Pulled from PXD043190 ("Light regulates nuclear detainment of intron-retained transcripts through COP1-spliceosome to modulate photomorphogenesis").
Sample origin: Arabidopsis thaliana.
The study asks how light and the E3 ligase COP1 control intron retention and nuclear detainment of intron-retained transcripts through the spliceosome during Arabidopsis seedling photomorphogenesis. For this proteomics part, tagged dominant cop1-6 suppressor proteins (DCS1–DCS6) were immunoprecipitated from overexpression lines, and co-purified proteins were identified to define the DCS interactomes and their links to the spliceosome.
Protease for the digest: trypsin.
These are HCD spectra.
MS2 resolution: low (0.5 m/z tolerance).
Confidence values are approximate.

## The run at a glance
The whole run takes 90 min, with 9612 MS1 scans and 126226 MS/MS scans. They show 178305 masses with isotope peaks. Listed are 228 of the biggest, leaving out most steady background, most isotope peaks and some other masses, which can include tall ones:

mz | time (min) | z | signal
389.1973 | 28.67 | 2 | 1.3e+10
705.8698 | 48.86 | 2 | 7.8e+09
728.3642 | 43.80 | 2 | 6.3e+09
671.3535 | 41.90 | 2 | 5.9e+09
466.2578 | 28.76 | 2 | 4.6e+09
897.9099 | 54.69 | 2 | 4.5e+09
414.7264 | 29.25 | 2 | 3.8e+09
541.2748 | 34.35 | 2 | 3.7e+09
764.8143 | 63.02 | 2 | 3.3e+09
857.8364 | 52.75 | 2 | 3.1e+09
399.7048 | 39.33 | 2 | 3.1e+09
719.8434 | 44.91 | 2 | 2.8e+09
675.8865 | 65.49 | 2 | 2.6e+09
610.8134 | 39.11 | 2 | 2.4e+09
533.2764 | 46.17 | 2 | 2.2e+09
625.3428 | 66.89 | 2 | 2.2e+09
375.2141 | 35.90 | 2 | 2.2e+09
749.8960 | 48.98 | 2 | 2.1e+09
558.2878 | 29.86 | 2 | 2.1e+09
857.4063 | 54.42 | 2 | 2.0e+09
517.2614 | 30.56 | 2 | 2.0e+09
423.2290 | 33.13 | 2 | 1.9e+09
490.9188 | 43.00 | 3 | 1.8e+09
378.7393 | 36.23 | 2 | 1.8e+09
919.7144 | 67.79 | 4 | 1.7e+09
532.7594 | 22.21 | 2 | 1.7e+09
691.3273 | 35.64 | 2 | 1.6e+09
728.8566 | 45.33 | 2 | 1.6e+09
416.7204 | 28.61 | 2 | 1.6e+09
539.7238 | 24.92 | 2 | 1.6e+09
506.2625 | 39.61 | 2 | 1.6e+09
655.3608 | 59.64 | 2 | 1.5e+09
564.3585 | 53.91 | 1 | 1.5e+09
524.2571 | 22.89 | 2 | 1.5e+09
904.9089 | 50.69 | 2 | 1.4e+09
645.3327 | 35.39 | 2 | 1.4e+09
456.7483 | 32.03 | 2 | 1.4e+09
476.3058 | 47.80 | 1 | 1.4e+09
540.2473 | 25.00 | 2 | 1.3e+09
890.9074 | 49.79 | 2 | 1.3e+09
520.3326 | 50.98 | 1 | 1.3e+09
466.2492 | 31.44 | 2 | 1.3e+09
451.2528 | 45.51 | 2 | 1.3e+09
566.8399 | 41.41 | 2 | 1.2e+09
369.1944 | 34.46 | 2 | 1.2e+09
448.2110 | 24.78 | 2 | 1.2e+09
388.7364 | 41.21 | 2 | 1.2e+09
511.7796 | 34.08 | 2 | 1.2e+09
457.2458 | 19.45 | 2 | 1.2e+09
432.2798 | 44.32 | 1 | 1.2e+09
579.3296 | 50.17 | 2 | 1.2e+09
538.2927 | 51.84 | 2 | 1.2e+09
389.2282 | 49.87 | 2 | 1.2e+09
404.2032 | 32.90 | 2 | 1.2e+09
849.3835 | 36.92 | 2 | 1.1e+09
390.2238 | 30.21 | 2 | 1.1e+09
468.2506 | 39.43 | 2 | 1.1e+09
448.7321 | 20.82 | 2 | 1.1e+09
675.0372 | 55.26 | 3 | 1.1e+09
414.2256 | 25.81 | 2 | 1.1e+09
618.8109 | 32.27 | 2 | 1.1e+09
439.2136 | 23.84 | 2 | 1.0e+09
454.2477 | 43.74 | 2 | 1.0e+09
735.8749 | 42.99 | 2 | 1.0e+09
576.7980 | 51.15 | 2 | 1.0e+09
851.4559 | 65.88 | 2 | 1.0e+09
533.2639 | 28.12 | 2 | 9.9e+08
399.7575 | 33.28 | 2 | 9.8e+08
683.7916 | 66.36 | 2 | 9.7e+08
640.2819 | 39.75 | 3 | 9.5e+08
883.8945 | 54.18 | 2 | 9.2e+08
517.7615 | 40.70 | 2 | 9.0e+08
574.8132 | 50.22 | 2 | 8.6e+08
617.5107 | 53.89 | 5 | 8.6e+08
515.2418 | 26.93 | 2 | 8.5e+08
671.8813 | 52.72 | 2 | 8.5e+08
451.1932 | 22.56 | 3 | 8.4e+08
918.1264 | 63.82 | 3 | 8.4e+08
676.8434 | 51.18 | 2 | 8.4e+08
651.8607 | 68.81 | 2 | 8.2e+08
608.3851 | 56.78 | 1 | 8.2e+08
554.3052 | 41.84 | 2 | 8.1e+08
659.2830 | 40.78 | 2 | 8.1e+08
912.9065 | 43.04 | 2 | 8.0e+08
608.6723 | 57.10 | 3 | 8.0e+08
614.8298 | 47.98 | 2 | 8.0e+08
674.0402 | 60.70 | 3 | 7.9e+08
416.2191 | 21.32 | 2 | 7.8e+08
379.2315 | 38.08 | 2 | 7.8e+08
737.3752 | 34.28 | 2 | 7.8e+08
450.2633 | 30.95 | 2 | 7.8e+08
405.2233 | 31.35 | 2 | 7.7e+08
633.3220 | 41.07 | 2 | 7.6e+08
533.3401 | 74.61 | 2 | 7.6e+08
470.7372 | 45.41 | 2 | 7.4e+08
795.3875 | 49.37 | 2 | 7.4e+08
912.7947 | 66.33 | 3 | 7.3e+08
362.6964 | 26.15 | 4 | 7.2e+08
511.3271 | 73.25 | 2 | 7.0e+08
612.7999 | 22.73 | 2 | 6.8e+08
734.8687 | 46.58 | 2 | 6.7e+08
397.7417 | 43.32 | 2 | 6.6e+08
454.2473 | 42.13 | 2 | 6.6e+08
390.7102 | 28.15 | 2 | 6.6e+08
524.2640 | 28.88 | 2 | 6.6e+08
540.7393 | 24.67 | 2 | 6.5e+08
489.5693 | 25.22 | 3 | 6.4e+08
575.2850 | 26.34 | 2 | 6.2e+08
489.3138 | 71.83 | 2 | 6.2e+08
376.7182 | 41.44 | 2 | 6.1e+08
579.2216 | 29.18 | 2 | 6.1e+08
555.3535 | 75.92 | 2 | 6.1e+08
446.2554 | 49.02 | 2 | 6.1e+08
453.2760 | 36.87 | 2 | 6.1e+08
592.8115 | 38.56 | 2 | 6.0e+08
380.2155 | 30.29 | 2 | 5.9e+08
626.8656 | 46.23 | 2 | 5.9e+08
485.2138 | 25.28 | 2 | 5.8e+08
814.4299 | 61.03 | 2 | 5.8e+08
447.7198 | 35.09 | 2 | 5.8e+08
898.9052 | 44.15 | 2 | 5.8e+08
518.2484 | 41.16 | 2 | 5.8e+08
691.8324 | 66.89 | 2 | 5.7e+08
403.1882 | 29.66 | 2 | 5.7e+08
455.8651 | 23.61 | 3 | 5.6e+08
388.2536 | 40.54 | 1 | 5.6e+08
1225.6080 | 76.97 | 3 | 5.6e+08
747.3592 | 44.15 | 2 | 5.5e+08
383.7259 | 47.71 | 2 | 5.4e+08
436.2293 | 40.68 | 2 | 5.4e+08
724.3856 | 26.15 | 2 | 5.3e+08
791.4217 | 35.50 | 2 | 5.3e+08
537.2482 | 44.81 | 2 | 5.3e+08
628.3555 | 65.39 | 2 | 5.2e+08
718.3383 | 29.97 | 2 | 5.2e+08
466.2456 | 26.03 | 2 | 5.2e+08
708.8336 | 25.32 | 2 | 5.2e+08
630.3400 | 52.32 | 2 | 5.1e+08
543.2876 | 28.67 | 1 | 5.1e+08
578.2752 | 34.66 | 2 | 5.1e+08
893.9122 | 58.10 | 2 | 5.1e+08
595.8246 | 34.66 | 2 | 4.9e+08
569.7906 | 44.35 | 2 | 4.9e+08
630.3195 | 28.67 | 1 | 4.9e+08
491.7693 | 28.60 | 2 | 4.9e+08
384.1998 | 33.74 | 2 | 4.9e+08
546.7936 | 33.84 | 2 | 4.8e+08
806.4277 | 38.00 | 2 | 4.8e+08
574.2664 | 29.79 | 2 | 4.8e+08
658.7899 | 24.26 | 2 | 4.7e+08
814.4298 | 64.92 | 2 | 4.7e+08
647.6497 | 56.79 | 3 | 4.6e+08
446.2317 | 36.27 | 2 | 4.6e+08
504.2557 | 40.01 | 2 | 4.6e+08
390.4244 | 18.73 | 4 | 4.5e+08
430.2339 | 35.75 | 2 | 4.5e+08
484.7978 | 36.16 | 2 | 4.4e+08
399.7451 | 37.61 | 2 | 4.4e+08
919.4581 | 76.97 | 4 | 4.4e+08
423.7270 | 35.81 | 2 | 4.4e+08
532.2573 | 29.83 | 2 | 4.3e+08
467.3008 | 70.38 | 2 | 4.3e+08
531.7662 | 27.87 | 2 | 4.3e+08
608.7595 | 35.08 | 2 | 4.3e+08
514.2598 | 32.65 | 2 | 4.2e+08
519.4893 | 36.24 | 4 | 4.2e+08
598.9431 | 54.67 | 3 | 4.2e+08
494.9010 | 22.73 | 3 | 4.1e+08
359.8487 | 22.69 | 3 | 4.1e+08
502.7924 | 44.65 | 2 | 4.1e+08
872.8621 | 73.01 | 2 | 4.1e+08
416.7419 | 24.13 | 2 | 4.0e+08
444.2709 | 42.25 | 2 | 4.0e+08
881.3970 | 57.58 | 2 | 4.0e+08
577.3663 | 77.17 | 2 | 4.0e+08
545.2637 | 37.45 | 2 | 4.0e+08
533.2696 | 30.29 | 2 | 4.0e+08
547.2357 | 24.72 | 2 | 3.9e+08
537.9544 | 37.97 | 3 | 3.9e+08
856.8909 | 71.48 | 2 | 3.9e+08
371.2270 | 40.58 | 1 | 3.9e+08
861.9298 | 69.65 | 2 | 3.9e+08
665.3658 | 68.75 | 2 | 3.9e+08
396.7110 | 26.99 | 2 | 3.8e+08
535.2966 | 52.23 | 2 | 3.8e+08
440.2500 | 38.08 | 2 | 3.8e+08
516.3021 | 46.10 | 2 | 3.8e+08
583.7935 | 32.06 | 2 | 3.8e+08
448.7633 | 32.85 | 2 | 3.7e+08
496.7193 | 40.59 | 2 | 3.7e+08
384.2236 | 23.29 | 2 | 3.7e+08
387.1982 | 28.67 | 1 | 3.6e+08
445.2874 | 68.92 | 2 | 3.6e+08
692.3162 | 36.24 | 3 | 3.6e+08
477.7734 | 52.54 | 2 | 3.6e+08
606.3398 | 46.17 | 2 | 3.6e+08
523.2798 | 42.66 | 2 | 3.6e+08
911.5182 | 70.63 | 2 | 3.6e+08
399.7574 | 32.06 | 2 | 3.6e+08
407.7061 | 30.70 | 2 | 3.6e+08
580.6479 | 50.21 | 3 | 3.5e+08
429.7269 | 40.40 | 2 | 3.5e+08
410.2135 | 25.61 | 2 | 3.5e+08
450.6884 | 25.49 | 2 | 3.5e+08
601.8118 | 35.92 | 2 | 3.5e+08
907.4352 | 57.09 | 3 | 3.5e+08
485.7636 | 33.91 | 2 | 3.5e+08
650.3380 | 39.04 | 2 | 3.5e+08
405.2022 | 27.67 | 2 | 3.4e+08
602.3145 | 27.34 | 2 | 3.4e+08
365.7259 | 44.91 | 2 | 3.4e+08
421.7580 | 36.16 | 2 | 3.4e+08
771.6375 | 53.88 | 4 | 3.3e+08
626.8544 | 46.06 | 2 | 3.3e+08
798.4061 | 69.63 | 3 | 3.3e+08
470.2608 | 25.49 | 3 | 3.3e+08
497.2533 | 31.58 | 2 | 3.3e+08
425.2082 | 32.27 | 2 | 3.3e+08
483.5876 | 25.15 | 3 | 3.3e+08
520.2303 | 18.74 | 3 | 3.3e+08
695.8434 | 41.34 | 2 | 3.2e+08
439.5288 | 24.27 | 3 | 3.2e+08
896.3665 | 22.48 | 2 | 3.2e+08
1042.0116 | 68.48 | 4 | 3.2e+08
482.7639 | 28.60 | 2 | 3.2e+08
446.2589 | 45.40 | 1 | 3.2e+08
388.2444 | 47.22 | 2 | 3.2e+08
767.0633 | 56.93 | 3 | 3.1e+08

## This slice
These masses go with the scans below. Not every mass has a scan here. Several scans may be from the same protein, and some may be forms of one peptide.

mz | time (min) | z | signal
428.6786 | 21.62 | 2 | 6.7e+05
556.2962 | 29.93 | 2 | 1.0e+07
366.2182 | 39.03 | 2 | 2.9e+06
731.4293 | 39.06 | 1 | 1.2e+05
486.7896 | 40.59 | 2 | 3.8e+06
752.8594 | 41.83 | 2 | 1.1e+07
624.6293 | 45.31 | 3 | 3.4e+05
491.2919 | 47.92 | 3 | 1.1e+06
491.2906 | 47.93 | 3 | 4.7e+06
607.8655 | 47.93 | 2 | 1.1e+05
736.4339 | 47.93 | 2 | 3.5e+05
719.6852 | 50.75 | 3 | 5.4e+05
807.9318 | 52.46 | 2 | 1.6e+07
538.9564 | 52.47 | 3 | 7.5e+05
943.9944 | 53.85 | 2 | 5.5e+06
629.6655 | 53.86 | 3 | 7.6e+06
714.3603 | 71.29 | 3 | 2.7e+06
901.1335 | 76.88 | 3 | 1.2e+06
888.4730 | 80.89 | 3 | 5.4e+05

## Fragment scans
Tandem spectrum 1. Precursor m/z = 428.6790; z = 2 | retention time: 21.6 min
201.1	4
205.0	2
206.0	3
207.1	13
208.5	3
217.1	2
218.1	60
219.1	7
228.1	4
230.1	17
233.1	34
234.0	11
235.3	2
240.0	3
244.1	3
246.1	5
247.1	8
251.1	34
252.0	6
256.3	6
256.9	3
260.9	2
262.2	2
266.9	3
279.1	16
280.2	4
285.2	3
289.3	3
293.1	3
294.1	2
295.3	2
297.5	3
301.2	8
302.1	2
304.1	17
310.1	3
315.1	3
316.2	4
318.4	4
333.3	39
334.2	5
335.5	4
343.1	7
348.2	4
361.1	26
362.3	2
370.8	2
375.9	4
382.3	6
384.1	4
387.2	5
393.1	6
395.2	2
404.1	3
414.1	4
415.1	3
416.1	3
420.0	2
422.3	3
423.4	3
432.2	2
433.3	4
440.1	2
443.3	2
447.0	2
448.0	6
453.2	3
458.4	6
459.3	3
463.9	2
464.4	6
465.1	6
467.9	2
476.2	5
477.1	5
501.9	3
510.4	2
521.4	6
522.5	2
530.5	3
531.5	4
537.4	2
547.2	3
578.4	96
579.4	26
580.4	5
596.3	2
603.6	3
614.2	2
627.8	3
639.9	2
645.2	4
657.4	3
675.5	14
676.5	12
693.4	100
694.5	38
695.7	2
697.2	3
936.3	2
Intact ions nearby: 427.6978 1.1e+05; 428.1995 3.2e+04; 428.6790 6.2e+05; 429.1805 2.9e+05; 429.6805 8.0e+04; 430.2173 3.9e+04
Sequence: YDGGMDAK
Posterior probability: 99%
From: Protein HIGH CHLOROPHYLL FLUORESCENCE PHENOTYPE 173, chloroplastic (HCF173, Q8W4D6)
Annotation:
  218.1 y2
  233.1 y4++
  251.1 a2
  279.1 b2
  316.2 y3-NH3
  333.3 y3
  464.4 y4
  521.4 y5
  522.5 y5 M+1
  578.4 y6
  579.4 y6 M+1
  693.4 y7
  694.5 y7 M+1

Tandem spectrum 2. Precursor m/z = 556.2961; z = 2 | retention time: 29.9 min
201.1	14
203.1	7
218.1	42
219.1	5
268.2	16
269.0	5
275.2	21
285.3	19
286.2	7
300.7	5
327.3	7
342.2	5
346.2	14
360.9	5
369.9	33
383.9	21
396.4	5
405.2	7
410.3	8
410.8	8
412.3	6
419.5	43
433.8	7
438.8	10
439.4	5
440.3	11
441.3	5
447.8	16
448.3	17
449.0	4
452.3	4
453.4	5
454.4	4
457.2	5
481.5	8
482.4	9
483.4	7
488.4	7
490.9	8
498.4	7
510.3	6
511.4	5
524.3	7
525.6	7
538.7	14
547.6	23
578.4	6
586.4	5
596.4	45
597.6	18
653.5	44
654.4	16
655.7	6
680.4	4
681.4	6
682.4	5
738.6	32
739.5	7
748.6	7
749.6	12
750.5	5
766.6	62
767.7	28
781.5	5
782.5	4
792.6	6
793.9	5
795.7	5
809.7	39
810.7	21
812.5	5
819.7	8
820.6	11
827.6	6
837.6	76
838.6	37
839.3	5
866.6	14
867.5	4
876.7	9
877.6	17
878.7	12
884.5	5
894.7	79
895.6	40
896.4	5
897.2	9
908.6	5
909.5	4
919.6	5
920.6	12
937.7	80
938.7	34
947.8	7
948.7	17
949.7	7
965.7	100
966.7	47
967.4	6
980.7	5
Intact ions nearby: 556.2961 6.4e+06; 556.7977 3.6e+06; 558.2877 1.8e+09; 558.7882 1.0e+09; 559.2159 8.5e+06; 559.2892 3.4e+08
Sequence: QRPVDGLAGAQ
Posterior probability: 99%
From: Protein HIGH CHLOROPHYLL FLUORESCENCE PHENOTYPE 173, chloroplastic (HCF173, Q8W4D6)
Annotation:
  218.1 y2
  268.2 b2-NH3
  275.2 y3
  285.3 b2
  346.2 y4
  383.9 b7++
  419.5 b8++
  453.4 a4
  481.5 b4
  547.6 parent-H2O++
  578.4 b5-H2O
  596.4 b5
  597.6 b5 M+1
  653.5 b6
  654.4 b6 M+1
  748.6 b7-H2O
  749.6 b7-NH3
  750.5 b7-NH3 M+1
  766.6 b7
  767.7 b7 M+1
  819.7 b8-H2O
  820.6 b8-NH3
  827.6 y9
  837.6 b8
  838.6 b8 M+1
  866.6 a9
  876.7 b9-H2O
  877.6 b9-NH3
  878.7 b9-NH3 M+1
  894.7 b9
  895.6 b9 M+1
  948.7 b10-NH3
  949.7 b10-NH3 M+1
  965.7 b10
  966.7 b10 M+1

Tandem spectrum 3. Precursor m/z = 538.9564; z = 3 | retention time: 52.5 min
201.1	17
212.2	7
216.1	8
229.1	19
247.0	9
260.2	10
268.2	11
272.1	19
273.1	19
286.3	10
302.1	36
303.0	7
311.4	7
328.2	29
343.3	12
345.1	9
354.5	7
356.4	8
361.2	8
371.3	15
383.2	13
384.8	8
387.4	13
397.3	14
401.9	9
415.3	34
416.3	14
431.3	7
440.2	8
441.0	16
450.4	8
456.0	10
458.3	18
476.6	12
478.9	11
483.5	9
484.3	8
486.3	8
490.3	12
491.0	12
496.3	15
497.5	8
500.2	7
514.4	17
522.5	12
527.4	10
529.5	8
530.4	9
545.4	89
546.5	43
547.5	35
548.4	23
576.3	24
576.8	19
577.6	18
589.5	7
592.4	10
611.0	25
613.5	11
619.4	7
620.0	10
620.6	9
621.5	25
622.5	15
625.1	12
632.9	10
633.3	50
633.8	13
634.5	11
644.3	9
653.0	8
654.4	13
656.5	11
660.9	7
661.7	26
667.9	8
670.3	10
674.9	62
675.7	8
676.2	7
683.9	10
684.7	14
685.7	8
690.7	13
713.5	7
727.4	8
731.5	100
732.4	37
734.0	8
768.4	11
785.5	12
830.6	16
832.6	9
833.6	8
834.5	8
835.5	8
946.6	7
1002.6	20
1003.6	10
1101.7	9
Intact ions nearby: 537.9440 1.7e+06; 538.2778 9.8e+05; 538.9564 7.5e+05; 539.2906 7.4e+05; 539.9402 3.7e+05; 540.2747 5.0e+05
Sequence: SVDIVVGDVGEPSTLK
Posterior probability: 99%
From: Protein HIGH CHLOROPHYLL FLUORESCENCE PHENOTYPE 173, chloroplastic (HCF173, Q8W4D6)
Annotation:
  260.2 y2
  302.1 b3
  343.3 y3-H2O
  387.4 a4
  397.3 b4-H2O
  415.3 b4
  496.3 b5-H2O
  514.4 b5
  545.4 y5
  546.5 y5 M+1
  613.5 b6
  656.5 y6-H2O
  713.5 y7-H2O
  731.5 y7
  732.4 y7 M+1
  785.5 b8
  830.6 y8
  1002.6 y10
  1003.6 y10 M+1
  1101.7 y11

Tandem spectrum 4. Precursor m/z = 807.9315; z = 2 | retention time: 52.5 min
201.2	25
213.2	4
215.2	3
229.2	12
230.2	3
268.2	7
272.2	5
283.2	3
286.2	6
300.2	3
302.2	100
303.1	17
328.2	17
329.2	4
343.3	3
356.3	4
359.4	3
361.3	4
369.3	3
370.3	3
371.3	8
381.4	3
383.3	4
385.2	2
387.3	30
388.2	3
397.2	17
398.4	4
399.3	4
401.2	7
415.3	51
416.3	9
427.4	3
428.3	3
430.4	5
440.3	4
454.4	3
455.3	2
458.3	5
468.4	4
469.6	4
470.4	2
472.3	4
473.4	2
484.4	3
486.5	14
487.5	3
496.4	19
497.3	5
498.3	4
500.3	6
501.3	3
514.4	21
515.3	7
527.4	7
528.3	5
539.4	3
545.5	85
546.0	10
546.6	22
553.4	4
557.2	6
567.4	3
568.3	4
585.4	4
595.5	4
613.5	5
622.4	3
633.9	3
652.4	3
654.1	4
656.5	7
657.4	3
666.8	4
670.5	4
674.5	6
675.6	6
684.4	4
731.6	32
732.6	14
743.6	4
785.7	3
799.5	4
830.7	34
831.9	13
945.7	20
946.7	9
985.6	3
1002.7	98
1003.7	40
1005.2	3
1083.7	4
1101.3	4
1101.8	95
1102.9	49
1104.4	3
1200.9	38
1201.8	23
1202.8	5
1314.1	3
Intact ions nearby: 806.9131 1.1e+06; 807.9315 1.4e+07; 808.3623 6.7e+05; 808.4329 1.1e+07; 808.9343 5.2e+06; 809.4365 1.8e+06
The same neutral mass as scan 3, at another charge and at about the same time. The peaks in common include scan 3's b5, b6, b8, y5, y7, y8, y10 and y11.
Sequence: SVDIVVGDVGEPSTLK
Posterior probability: 99%
From: Protein HIGH CHLOROPHYLL FLUORESCENCE PHENOTYPE 173, chloroplastic (HCF173, Q8W4D6)
Annotation:
  302.2 b3
  361.3 y3
  397.2 b4-H2O
  415.3 b4
  416.3 b4 M+1
  430.4 y4-H2O
  486.5 a5
  496.4 b5-H2O
  497.3 b5-H2O M+1
  514.4 b5
  515.3 b5 M+1
  545.5 y5
  595.5 b6-H2O
  613.5 b6
  670.5 b7
  674.5 y6
  731.6 y7
  732.6 y7 M+1
  785.7 b8
  830.7 y8
  945.7 y9
  946.7 y9 M+1
  985.6 y10-NH3
  1002.7 y10
  1003.7 y10 M+1
  1083.7 y11-H2O
  1101.8 y11
  1102.9 y11 M+1
  1200.9 y12
  1201.8 y12 M+1
  1314.1 y13

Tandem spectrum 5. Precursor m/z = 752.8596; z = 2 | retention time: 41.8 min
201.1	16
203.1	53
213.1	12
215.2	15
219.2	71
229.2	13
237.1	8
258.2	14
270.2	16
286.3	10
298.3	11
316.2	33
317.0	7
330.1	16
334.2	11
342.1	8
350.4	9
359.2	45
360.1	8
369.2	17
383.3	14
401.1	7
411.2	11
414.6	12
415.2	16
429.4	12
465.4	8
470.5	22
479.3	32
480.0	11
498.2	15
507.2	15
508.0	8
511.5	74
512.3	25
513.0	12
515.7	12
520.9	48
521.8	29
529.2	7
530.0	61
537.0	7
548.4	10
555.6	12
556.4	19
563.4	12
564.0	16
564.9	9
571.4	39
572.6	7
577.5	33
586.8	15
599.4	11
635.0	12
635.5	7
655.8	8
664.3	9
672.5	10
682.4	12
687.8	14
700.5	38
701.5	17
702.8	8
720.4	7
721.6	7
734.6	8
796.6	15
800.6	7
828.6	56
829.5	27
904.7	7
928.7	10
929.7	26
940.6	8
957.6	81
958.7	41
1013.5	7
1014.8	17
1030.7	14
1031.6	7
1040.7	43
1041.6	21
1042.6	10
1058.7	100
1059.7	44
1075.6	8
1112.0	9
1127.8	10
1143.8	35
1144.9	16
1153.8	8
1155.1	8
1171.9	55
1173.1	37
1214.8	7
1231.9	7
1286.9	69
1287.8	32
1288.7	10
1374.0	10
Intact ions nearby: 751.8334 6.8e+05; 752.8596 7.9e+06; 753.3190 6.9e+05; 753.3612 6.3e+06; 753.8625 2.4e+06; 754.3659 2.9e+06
Sequence: TTRPDEQETLDSL
Posterior probability: 99%
From: Protein HIGH CHLOROPHYLL FLUORESCENCE PHENOTYPE 173, chloroplastic (HCF173, Q8W4D6)
Annotation:
  203.1 b2
  219.2 y2
  334.2 y3
  359.2 b3
  360.1 b3 M+1
  429.4 y4-H2O
  530.0 b9++
  548.4 y5
  571.4 b5
  682.4 b6-H2O
  700.5 b6
  701.5 b6 M+1
  702.8 y12++
  800.6 a7
  828.6 b7
  829.5 b7 M+1
  940.6 b8-NH3
  957.6 b8
  958.7 b8 M+1
  1040.7 b9-H2O
  1058.7 b9
  1059.7 b9 M+1
  1153.8 b10-H2O
  1171.9 b10
  1173.1 b10 M+1
  1286.9 b11
  1287.8 b11 M+1
  1374.0 b12

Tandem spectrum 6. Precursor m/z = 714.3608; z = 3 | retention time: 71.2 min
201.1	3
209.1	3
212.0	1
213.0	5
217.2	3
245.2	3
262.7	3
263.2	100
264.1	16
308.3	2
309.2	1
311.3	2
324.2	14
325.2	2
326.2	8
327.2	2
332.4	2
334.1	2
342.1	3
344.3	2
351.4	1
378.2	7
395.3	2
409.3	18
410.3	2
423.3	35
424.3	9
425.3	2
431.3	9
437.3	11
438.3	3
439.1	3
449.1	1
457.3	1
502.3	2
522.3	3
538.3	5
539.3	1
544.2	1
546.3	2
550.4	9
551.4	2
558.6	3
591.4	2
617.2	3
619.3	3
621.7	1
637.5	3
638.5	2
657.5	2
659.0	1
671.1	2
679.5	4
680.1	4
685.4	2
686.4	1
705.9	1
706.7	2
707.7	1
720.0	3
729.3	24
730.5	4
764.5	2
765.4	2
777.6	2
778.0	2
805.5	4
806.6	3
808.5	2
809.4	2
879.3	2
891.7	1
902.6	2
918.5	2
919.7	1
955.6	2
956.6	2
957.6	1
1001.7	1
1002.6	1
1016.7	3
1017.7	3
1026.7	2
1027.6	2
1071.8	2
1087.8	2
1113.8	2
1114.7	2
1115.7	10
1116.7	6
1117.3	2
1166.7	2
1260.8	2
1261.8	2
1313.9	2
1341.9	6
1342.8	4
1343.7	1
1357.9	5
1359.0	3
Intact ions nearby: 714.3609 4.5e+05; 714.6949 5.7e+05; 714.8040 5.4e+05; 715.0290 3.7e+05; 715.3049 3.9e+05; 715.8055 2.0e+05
Sequence: VPFSAFRPVNPEDPPLDPF
Posterior probability: 99%
From: Protein HIGH CHLOROPHYLL FLUORESCENCE PHENOTYPE 173, chloroplastic (HCF173, Q8W4D6)
Annotation:
  245.2 y2-H2O
  263.2 y2
  326.2 b3-H2O
  378.2 y3
  431.3 b4
  558.6 b10++
  729.3 b13++
  805.5 b7
  806.6 b7 M+1
  902.6 b8
  1115.7 b10
  1116.7 b10 M+1

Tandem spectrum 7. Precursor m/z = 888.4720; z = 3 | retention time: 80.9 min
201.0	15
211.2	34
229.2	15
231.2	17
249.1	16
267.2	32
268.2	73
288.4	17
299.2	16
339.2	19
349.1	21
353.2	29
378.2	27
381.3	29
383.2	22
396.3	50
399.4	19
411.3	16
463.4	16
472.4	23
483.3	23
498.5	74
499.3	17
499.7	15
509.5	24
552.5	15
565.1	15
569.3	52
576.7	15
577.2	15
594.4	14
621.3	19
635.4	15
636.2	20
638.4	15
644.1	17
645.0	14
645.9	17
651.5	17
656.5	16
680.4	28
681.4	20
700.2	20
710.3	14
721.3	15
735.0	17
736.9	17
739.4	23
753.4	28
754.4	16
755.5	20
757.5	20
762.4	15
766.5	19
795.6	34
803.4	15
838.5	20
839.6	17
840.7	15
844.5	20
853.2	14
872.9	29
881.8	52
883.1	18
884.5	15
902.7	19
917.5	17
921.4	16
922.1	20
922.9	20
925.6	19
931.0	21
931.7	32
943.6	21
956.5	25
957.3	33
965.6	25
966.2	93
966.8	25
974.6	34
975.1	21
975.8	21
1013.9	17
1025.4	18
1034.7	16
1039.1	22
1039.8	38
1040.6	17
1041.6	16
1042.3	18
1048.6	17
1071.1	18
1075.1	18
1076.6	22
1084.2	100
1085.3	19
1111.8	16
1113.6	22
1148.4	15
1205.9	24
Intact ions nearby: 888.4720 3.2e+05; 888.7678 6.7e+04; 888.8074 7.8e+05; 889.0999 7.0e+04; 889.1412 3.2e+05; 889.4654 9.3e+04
Sequence: EHEIFTVSPISHLVDGVSFAPIGLV
Posterior probability: 99%
From: Probable galactinol--sucrose galactosyltransferase 6 (RFS6, Q8RX87)
Annotation:
  231.2 y2
  267.2 b2
  288.4 y3
  396.3 b3
  472.4 b8++
  498.5 y5
  499.3 y5 M+1
  509.5 b4
  569.3 y6 or b15+++
  656.5 b5
  739.4 b6-H2O
  757.5 b6
  795.6 b14++
  838.5 b7-H2O
  853.2 b15++
  881.8 b16++
  902.7 y9
  931.0 b17++
  943.6 b8
  974.6 b18++

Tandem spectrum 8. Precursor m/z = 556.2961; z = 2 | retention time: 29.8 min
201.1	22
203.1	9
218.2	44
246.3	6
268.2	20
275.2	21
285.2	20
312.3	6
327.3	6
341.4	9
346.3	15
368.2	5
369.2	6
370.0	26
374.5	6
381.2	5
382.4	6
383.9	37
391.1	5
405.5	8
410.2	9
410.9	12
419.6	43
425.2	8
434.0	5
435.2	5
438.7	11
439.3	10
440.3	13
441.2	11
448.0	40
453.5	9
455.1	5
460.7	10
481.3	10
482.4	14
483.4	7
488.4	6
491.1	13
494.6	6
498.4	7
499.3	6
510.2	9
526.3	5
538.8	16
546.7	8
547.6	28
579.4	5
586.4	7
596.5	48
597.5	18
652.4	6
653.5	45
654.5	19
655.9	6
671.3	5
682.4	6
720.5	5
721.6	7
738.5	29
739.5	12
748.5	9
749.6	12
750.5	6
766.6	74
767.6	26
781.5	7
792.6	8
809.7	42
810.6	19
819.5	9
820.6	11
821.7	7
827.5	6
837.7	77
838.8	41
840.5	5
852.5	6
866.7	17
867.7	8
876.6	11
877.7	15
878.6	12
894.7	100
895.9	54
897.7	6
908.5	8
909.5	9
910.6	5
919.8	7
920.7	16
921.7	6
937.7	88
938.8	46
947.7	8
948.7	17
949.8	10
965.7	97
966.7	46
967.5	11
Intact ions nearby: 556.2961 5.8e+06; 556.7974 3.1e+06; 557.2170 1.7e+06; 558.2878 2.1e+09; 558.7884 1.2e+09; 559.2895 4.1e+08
The same precursor as scan 2 and at about the same time. Recurring here: scan 2's b8, b8++, b9, b10, y2, y3, y4 and y9.
Sequence: QRPVDGLAGAQ
Posterior probability: 99%
From: Protein HIGH CHLOROPHYLL FLUORESCENCE PHENOTYPE 173, chloroplastic (HCF173, Q8W4D6)
Annotation:
  201.1 y2-NH3
  218.2 y2
  268.2 b2-NH3
  275.2 y3
  285.2 b2
  346.3 y4
  382.4 b3
  383.9 b7++
  419.6 b8++
  448.0 b9++
  453.5 a4
  481.3 b4
  547.6 parent-H2O++
  579.4 b5-NH3
  596.5 b5
  597.5 b5 M+1
  653.5 b6
  654.5 b6 M+1
  748.5 b7-H2O
  749.6 b7-NH3
  750.5 b7-NH3 M+1
  766.6 b7
  767.6 b7 M+1
  819.5 b8-H2O
  820.6 b8-NH3
  821.7 b8-NH3 M+1
  827.5 y9
  837.7 b8
  838.8 b8 M+1
  876.6 b9-H2O
  877.7 b9-NH3
  894.7 b9
  947.7 b10-H2O
  948.7 b10-NH3
  949.8 b10-NH3 M+1
  965.7 b10
  966.7 b10 M+1

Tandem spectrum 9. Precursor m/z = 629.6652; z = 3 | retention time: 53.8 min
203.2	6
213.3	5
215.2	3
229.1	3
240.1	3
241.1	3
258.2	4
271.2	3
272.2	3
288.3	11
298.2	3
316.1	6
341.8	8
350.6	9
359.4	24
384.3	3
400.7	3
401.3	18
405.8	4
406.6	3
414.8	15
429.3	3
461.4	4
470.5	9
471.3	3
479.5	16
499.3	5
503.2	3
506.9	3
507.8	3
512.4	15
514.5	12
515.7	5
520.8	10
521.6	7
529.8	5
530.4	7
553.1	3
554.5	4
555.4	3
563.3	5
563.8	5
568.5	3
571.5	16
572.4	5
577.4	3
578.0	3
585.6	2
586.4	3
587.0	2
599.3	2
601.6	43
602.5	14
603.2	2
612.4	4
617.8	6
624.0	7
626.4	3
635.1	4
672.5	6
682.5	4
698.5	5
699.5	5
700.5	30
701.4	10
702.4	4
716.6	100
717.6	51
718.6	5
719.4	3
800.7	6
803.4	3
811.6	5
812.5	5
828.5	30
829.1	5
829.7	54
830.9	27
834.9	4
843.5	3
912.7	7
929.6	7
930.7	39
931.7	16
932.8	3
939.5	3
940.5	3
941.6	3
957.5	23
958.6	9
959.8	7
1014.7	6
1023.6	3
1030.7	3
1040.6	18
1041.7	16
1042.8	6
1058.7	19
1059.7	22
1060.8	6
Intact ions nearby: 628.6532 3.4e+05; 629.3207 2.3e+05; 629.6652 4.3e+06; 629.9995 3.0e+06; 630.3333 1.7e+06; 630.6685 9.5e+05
Relative to scan 5, this peptide measures about 382.27 Da heavier. Recurring here: scan 5's b2, b3, b5, b6, b7, b8 and b9. Shifted by that mass: that scan's y2 to 601.6 (y5 here), y3 to 716.6 (y6 here), y5 to 930.7 (y8 here).
Sequence: TTRPDEQETLDSLLIR
Posterior probability: 99%
From: Protein HIGH CHLOROPHYLL FLUORESCENCE PHENOTYPE 173, chloroplastic (HCF173, Q8W4D6)
Annotation:
  203.2 b2
  288.3 y2
  359.4 b3
  401.3 y3
  414.8 b7++
  470.5 b8-H2O++
  479.5 b8++
  514.5 y4
  571.5 b5
  572.4 b5 M+1
  601.6 y5
  602.5 y5 M+1
  682.5 b6-H2O
  700.5 b6
  701.4 b6 M+1
  716.6 y6
  717.6 y6 M+1
  828.5 b7
  829.7 y7
  930.7 y8
  931.7 y8 M+1
  957.5 b8
  958.6 b8 M+1
  1040.6 b9-H2O
  1058.7 b9
  1059.7 y9
  1060.8 y9 M+1

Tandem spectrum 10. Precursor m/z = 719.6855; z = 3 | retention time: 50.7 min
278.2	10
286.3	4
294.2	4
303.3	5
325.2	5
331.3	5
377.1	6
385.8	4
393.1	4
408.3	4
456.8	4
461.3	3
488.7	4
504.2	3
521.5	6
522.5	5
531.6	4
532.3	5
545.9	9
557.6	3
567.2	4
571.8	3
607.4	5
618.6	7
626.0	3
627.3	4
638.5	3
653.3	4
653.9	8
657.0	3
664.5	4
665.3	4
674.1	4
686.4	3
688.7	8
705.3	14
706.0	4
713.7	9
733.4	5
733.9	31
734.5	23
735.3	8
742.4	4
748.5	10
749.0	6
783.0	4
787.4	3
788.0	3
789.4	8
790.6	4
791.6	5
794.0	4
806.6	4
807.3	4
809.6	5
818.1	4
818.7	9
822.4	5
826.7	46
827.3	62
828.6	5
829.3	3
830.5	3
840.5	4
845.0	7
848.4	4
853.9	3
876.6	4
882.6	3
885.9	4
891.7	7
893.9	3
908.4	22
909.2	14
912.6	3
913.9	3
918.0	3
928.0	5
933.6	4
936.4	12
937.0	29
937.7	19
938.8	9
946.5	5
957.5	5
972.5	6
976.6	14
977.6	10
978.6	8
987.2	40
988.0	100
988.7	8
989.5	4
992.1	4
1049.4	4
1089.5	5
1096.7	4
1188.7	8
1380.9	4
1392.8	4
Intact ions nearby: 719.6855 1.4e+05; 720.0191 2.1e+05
Sequence: AITGYWGGVRPGEEYGSVMK
Posterior probability: 99%
From: Probable galactinol--sucrose galactosyltransferase 6 (RFS6, Q8RX87)
Annotation:
  278.2 y2
  286.3 b3
  325.2 b4-H2O
  377.1 y3
  705.3 y13++
  713.7 parent-H2O+++
  733.4 y14++
  818.7 b15++
  826.7 y15++
  936.4 y17++
  987.2 y18++

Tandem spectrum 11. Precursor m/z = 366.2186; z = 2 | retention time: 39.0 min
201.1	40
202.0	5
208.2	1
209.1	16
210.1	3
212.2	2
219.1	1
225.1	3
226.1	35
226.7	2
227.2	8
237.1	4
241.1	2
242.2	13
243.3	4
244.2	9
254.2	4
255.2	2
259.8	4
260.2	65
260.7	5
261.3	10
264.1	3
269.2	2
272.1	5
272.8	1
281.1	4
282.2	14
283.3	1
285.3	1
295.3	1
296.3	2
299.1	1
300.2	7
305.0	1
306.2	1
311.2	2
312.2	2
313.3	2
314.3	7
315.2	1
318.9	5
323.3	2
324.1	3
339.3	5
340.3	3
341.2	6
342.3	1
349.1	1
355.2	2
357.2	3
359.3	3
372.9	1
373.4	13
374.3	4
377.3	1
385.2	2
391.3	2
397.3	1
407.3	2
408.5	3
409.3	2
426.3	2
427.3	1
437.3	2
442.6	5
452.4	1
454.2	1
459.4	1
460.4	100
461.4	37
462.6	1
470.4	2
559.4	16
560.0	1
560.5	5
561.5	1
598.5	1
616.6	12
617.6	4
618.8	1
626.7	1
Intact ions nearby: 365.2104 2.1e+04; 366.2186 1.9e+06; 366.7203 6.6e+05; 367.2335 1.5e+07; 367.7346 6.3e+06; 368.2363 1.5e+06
Sequence: DGVSLLK
Posterior probability: 98%
From: Probable galactinol--sucrose galactosyltransferase 6 (RFS6, Q8RX87)
Annotation:
  242.2 y2-H2O
  244.2 a3
  254.2 b3-H2O
  260.2 y2
  272.1 b3
  341.2 b4-H2O
  359.3 b4
  373.4 y3
  374.3 y3 M+1
  460.4 y4
  461.4 y4 M+1
  559.4 y5
  616.6 y6
  617.6 y6 M+1

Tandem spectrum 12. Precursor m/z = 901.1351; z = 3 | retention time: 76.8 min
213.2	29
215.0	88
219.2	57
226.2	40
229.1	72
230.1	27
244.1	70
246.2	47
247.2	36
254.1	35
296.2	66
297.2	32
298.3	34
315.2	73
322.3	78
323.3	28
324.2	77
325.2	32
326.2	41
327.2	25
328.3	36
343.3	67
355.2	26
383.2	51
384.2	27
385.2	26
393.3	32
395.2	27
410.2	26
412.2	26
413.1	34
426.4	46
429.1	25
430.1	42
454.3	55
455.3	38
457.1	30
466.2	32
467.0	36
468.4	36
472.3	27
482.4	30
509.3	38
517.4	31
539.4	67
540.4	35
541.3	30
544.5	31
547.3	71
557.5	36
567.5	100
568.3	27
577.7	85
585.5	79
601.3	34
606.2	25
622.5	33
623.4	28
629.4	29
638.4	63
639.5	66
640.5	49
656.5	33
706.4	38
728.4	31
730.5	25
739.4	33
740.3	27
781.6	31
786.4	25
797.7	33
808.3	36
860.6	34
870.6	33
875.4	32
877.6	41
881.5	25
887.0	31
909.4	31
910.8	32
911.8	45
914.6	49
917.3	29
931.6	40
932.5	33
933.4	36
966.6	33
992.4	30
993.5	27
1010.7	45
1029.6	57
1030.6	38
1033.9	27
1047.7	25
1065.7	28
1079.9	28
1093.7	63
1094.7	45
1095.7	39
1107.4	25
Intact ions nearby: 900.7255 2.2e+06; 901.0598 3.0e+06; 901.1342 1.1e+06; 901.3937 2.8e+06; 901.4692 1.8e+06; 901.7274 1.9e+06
Sequence: TILTGVPDNVITTSASEAGPVEGVFVGA
Posterior probability: 90%
From: Probable galactinol--sucrose galactosyltransferase 6 (RFS6, Q8RX87)
Annotation:
  246.2 y3
  328.3 b3
  393.3 y4
  585.5 b6
  786.4 b16++
  914.6 b19++
  931.6 y10
  1010.7 b10

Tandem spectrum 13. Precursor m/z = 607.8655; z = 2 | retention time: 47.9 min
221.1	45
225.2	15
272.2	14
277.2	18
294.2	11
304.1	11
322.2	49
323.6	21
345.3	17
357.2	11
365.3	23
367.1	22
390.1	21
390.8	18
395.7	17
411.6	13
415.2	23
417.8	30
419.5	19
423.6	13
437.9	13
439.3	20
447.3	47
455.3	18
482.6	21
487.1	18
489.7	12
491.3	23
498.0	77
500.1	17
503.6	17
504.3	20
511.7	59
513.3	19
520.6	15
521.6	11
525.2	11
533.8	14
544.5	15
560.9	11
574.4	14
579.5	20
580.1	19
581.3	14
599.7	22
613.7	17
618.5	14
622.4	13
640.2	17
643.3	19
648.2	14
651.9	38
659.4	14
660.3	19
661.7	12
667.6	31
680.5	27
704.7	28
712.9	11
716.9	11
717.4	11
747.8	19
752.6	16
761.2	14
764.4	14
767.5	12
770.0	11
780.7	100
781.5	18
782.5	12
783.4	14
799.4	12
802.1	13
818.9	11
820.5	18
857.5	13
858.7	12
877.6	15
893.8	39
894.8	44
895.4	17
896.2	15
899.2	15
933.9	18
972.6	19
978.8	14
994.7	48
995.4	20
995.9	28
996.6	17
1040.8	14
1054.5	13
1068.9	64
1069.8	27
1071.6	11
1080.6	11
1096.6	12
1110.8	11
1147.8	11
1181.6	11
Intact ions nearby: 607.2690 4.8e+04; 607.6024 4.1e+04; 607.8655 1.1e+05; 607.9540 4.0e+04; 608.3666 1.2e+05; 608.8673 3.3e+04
Sequence: GYTIIRPGPLK
Posterior probability: 99%
From: Protein HIGH CHLOROPHYLL FLUORESCENCE PHENOTYPE 173, chloroplastic (HCF173, Q8W4D6)
Annotation:
  221.1 b2
  294.2 a3
  322.2 b3
  357.2 y3
  447.3 y8++
  498.0 y9++
  511.7 y5
  667.6 y6
  704.7 b6
  780.7 y7
  781.5 y7 M+1
  858.7 b8
  893.8 y8
  994.7 y9
  1068.9 b10
  1069.8 b10 M+1

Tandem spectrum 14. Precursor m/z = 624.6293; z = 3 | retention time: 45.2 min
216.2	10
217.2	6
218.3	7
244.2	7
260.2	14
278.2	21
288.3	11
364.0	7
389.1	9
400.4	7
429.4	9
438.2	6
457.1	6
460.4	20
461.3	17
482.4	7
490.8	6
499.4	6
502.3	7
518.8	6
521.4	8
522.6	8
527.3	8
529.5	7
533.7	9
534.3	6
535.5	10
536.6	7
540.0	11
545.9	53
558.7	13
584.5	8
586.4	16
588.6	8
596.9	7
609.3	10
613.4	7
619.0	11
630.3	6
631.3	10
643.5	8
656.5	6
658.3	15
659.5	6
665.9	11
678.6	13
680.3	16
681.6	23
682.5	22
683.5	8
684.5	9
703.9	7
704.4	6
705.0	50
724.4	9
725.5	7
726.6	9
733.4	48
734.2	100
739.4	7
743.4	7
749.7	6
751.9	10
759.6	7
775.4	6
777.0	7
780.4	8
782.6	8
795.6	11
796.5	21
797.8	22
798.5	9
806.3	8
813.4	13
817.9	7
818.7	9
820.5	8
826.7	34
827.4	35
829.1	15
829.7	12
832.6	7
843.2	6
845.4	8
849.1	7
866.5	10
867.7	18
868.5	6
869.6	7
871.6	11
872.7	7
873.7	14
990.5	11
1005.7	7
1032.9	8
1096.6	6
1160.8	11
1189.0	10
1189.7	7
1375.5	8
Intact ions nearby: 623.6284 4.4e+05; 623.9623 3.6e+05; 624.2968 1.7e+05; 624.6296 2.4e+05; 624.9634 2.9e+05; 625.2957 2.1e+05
Relative to scan 10, this peptide measures about 285.17 Da lighter. The peaks in common include scan 10's y2, y14++ and y15++.
Sequence: GYWGGVRPGEEYGSVMK
Posterior probability: 99%
From: Probable galactinol--sucrose galactosyltransferase 6 (RFS6, Q8RX87)
Annotation:
  260.2 y2-H2O
  278.2 y2
  389.1 b3-H2O or b7++
  521.4 y5 or b5
  540.0 y10-H2O++
  619.0 parent-H2O+++
  684.5 y6
  705.0 y13++ or b13++
  733.4 y14++
  797.8 b15++
  813.4 y7
  826.7 y15++
  1096.6 y10

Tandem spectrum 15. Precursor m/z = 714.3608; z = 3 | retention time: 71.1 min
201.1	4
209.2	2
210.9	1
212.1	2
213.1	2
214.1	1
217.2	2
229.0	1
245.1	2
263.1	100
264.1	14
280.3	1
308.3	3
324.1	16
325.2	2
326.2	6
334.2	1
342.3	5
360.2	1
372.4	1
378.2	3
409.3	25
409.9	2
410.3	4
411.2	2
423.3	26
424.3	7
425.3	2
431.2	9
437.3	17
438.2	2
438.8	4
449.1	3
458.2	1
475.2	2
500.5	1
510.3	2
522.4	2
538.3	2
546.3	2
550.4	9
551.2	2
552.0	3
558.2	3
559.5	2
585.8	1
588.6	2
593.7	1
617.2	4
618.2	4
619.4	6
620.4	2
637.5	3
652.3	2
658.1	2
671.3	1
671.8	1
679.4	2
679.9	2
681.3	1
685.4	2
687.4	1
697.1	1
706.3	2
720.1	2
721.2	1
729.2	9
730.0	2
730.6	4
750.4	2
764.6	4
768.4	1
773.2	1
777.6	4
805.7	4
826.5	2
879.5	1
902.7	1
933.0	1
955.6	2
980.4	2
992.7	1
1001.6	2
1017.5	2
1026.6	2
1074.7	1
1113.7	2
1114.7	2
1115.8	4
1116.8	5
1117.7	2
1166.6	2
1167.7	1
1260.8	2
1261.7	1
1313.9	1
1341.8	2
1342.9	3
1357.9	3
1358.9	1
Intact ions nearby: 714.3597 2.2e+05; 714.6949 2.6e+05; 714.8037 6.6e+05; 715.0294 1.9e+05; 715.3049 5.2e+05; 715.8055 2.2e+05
Same precursor as scan 6 and at about the same time. The peaks in common include that scan's b4, b7, b10, b13++, y2 and y3.
Sequence: VPFSAFRPVNPEDPPLDPF
Posterior probability: 99%
From: Protein HIGH CHLOROPHYLL FLUORESCENCE PHENOTYPE 173, chloroplastic (HCF173, Q8W4D6)
Annotation:
  263.1 y2
  326.2 b3-H2O
  378.2 y3
  431.2 b4
  685.4 y6
  729.2 b13++
  805.7 b7
  1115.8 b10
  1341.8 b12

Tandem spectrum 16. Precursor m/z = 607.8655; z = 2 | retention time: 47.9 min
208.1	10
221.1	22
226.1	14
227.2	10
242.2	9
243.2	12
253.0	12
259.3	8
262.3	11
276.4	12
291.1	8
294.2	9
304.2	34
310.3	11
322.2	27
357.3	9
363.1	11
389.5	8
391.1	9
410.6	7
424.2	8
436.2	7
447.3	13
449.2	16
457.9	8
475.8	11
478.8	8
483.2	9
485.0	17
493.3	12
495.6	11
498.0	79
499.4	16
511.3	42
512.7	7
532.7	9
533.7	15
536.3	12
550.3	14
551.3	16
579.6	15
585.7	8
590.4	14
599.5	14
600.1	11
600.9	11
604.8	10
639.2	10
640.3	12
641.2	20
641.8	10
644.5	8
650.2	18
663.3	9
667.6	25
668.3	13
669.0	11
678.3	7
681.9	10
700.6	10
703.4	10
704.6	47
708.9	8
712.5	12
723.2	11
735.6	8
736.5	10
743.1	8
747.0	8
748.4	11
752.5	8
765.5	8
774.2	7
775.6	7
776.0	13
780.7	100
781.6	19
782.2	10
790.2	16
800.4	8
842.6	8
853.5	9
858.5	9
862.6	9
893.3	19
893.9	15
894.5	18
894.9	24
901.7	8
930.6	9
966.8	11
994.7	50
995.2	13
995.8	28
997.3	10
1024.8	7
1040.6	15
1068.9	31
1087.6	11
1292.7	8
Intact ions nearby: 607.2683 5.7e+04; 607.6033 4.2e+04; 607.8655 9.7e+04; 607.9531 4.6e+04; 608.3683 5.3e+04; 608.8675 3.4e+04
Same precursor as scan 13 and at about the same time. Shared peaks include scan 13's b8, b10, y3, y5, y6, y7, y9 and y9++.
Sequence: GYTIIRPGPLK
Posterior probability: 99%
From: Protein HIGH CHLOROPHYLL FLUORESCENCE PHENOTYPE 173, chloroplastic (HCF173, Q8W4D6)
Annotation:
  221.1 b2
  242.2 y2-H2O
  294.2 a3
  304.2 b3-H2O
  322.2 b3
  357.3 y3
  498.0 y9++
  511.3 y5
  579.6 y10++
  667.6 y6
  704.6 b6
  780.7 y7
  781.6 y7 M+1
  858.5 b8
  994.7 y9
  1068.9 b10

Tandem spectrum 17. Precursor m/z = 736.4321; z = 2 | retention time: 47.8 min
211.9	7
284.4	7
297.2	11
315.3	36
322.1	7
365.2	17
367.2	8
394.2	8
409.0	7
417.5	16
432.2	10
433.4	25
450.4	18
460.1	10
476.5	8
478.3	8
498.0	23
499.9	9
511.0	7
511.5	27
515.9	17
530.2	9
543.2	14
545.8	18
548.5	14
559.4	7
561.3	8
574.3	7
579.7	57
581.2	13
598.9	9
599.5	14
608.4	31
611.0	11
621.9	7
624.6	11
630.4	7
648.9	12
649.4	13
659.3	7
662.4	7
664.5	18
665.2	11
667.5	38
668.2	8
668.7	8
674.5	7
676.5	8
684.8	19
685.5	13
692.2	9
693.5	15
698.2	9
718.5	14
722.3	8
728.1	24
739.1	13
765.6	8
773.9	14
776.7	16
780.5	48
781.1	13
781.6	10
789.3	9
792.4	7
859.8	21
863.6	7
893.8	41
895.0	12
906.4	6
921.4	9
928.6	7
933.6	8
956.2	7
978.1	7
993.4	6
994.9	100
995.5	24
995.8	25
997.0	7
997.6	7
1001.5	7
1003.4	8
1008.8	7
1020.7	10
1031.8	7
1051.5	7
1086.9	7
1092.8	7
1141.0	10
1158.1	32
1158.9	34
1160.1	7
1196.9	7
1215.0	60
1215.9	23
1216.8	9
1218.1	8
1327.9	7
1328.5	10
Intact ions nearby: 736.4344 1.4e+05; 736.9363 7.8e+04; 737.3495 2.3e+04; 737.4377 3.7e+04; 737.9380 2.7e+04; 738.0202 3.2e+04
Against scan 13, the neutral mass is about 257.13 Da heavier. The two peak together, so the shorter may have broken off the longer in the ion source. Recurring here: that scan's y5, y6, y7, y8, y9 and y9++. Moved by the same mass: scan 13's b2 to 478.3 (b5 here).
Sequence: SGLGYTIIRPGPLK
Posterior probability: 99%
From: Protein HIGH CHLOROPHYLL FLUORESCENCE PHENOTYPE 173, chloroplastic (HCF173, Q8W4D6)
Annotation:
  297.2 b4-H2O
  315.3 b4
  450.4 a5
  478.3 b5
  498.0 y9++
  511.5 y5
  579.7 y10++ or b6
  664.5 y12++ or a7
  667.5 y6
  674.5 b7-H2O
  780.5 y7
  893.8 y8
  895.0 y8 M+1
  994.9 y9
  1158.1 y10
  1196.9 y11-H2O
  1215.0 y11
  1215.9 y11 M+1
  1327.9 y12

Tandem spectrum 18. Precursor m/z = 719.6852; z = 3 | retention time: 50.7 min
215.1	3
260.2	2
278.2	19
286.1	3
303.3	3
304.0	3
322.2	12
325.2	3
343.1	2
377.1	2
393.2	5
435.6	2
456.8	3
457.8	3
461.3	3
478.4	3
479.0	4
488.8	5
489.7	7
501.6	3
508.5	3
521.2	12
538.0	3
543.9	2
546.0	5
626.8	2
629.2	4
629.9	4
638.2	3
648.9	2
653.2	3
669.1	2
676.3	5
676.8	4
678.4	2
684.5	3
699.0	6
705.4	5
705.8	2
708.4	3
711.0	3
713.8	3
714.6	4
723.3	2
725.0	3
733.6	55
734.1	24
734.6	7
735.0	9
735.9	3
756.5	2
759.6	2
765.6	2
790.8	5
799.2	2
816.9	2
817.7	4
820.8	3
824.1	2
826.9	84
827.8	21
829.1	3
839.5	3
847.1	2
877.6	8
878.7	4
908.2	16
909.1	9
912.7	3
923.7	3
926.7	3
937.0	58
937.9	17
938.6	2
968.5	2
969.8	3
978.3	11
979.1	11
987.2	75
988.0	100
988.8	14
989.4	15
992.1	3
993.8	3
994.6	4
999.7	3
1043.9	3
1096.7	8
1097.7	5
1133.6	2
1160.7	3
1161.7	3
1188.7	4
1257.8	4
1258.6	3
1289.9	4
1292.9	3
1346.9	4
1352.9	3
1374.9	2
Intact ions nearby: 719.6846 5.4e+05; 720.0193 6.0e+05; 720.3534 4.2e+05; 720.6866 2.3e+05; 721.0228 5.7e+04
The same precursor as scan 10 and at about the same time. Recurring here: scan 10's b3, y2, y3, y14++, y15++ and y18++.
Sequence: AITGYWGGVRPGEEYGSVMK
Posterior probability: 99%
From: Probable galactinol--sucrose galactosyltransferase 6 (RFS6, Q8RX87)
Annotation:
  278.2 y2
  286.1 b3
  377.1 y3
  521.2 y5
  684.5 y6
  733.6 y14++
  826.9 y15++
  908.2 y16++
  978.3 y18-H2O++
  987.2 y18++
  1096.7 y10
  1097.7 y10 M+1

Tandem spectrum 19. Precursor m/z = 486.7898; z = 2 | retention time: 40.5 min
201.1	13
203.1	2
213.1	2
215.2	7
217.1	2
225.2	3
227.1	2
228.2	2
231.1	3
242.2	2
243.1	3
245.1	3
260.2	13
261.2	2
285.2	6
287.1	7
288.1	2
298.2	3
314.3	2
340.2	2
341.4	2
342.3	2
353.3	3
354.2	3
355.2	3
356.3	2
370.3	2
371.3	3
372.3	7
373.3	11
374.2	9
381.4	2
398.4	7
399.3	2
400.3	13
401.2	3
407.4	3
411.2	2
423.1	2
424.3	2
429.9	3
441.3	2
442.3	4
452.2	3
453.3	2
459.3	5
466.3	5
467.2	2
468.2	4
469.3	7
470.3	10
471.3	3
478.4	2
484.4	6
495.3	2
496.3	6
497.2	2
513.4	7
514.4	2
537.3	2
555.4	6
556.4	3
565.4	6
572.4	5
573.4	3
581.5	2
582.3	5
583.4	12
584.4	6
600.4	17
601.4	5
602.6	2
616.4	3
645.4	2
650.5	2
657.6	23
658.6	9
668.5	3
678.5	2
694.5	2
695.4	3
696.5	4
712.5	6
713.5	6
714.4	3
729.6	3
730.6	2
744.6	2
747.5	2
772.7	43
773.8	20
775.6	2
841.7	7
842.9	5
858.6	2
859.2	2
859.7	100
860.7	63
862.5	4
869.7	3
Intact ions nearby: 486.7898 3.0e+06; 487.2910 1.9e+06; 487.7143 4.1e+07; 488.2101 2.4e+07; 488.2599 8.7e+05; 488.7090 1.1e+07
Sequence: ISDGNLIIK
Posterior probability: 99%
From: Probable galactinol--sucrose galactosyltransferase 6 (RFS6, Q8RX87)
Annotation:
  201.1 b2
  260.2 y2
  373.3 y3 or b4
  470.3 b5-NH3
  471.3 b5-NH3 M+1
  583.4 b6-NH3 or y5-NH3
  600.4 b6 or y5
  657.6 y6
  658.6 y6 M+1
  696.5 b7-NH3
  772.7 y7
  773.8 y7 M+1
  859.7 y8
  860.7 y8 M+1

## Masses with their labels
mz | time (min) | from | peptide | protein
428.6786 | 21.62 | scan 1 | YDGGMDAK | HCF173
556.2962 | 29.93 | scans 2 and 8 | QRPVDGLAGAQ | HCF173
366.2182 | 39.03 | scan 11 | DGVSLLK | RFS6
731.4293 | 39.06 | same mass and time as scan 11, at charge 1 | DGVSLLK | RFS6
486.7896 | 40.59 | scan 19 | ISDGNLIIK | RFS6
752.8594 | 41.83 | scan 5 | TTRPDEQETLDSL | HCF173
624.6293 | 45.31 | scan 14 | GYWGGVRPGEEYGSVMK | RFS6
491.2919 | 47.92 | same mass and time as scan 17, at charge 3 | SGLGYTIIRPGPLK | HCF173
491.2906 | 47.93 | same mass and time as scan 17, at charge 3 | SGLGYTIIRPGPLK | HCF173
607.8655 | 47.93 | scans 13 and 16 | GYTIIRPGPLK | HCF173
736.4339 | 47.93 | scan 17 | SGLGYTIIRPGPLK | HCF173
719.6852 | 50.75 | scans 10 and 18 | AITGYWGGVRPGEEYGSVMK | RFS6
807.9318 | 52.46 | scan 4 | SVDIVVGDVGEPSTLK | HCF173
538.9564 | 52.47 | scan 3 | SVDIVVGDVGEPSTLK | HCF173
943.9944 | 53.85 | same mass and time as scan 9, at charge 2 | TTRPDEQETLDSLLIR | HCF173
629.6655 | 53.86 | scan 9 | TTRPDEQETLDSLLIR | HCF173
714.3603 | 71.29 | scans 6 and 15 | VPFSAFRPVNPEDPPLDPF | HCF173
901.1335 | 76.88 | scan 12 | TILTGVPDNVITTSASEAGPVEGVFVGA | RFS6
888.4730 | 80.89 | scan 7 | EHEIFTVSPISHLVDGVSFAPIGLV | RFS6

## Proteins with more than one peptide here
- Scans 1, 2, 3, 4, 5, 6, 8, 9, 13, 15, 16 and 17: 8 peptides of Protein HIGH CHLOROPHYLL FLUORESCENCE PHENOTYPE 173, chloroplastic (HCF173, Q8W4D6). These scans cover residues 133-148, 207-222, 310-317, 403-421, 435-445 and 501-514 of its 598 residues.
- Scans 7, 10, 11, 12, 14, 18 and 19: 6 peptides of Probable galactinol--sucrose galactosyltransferase 6 (RFS6, Q8RX87). These scans cover residues 9-17, 20-47, 309-328, 547-553 and 644-668 of its 749 residues.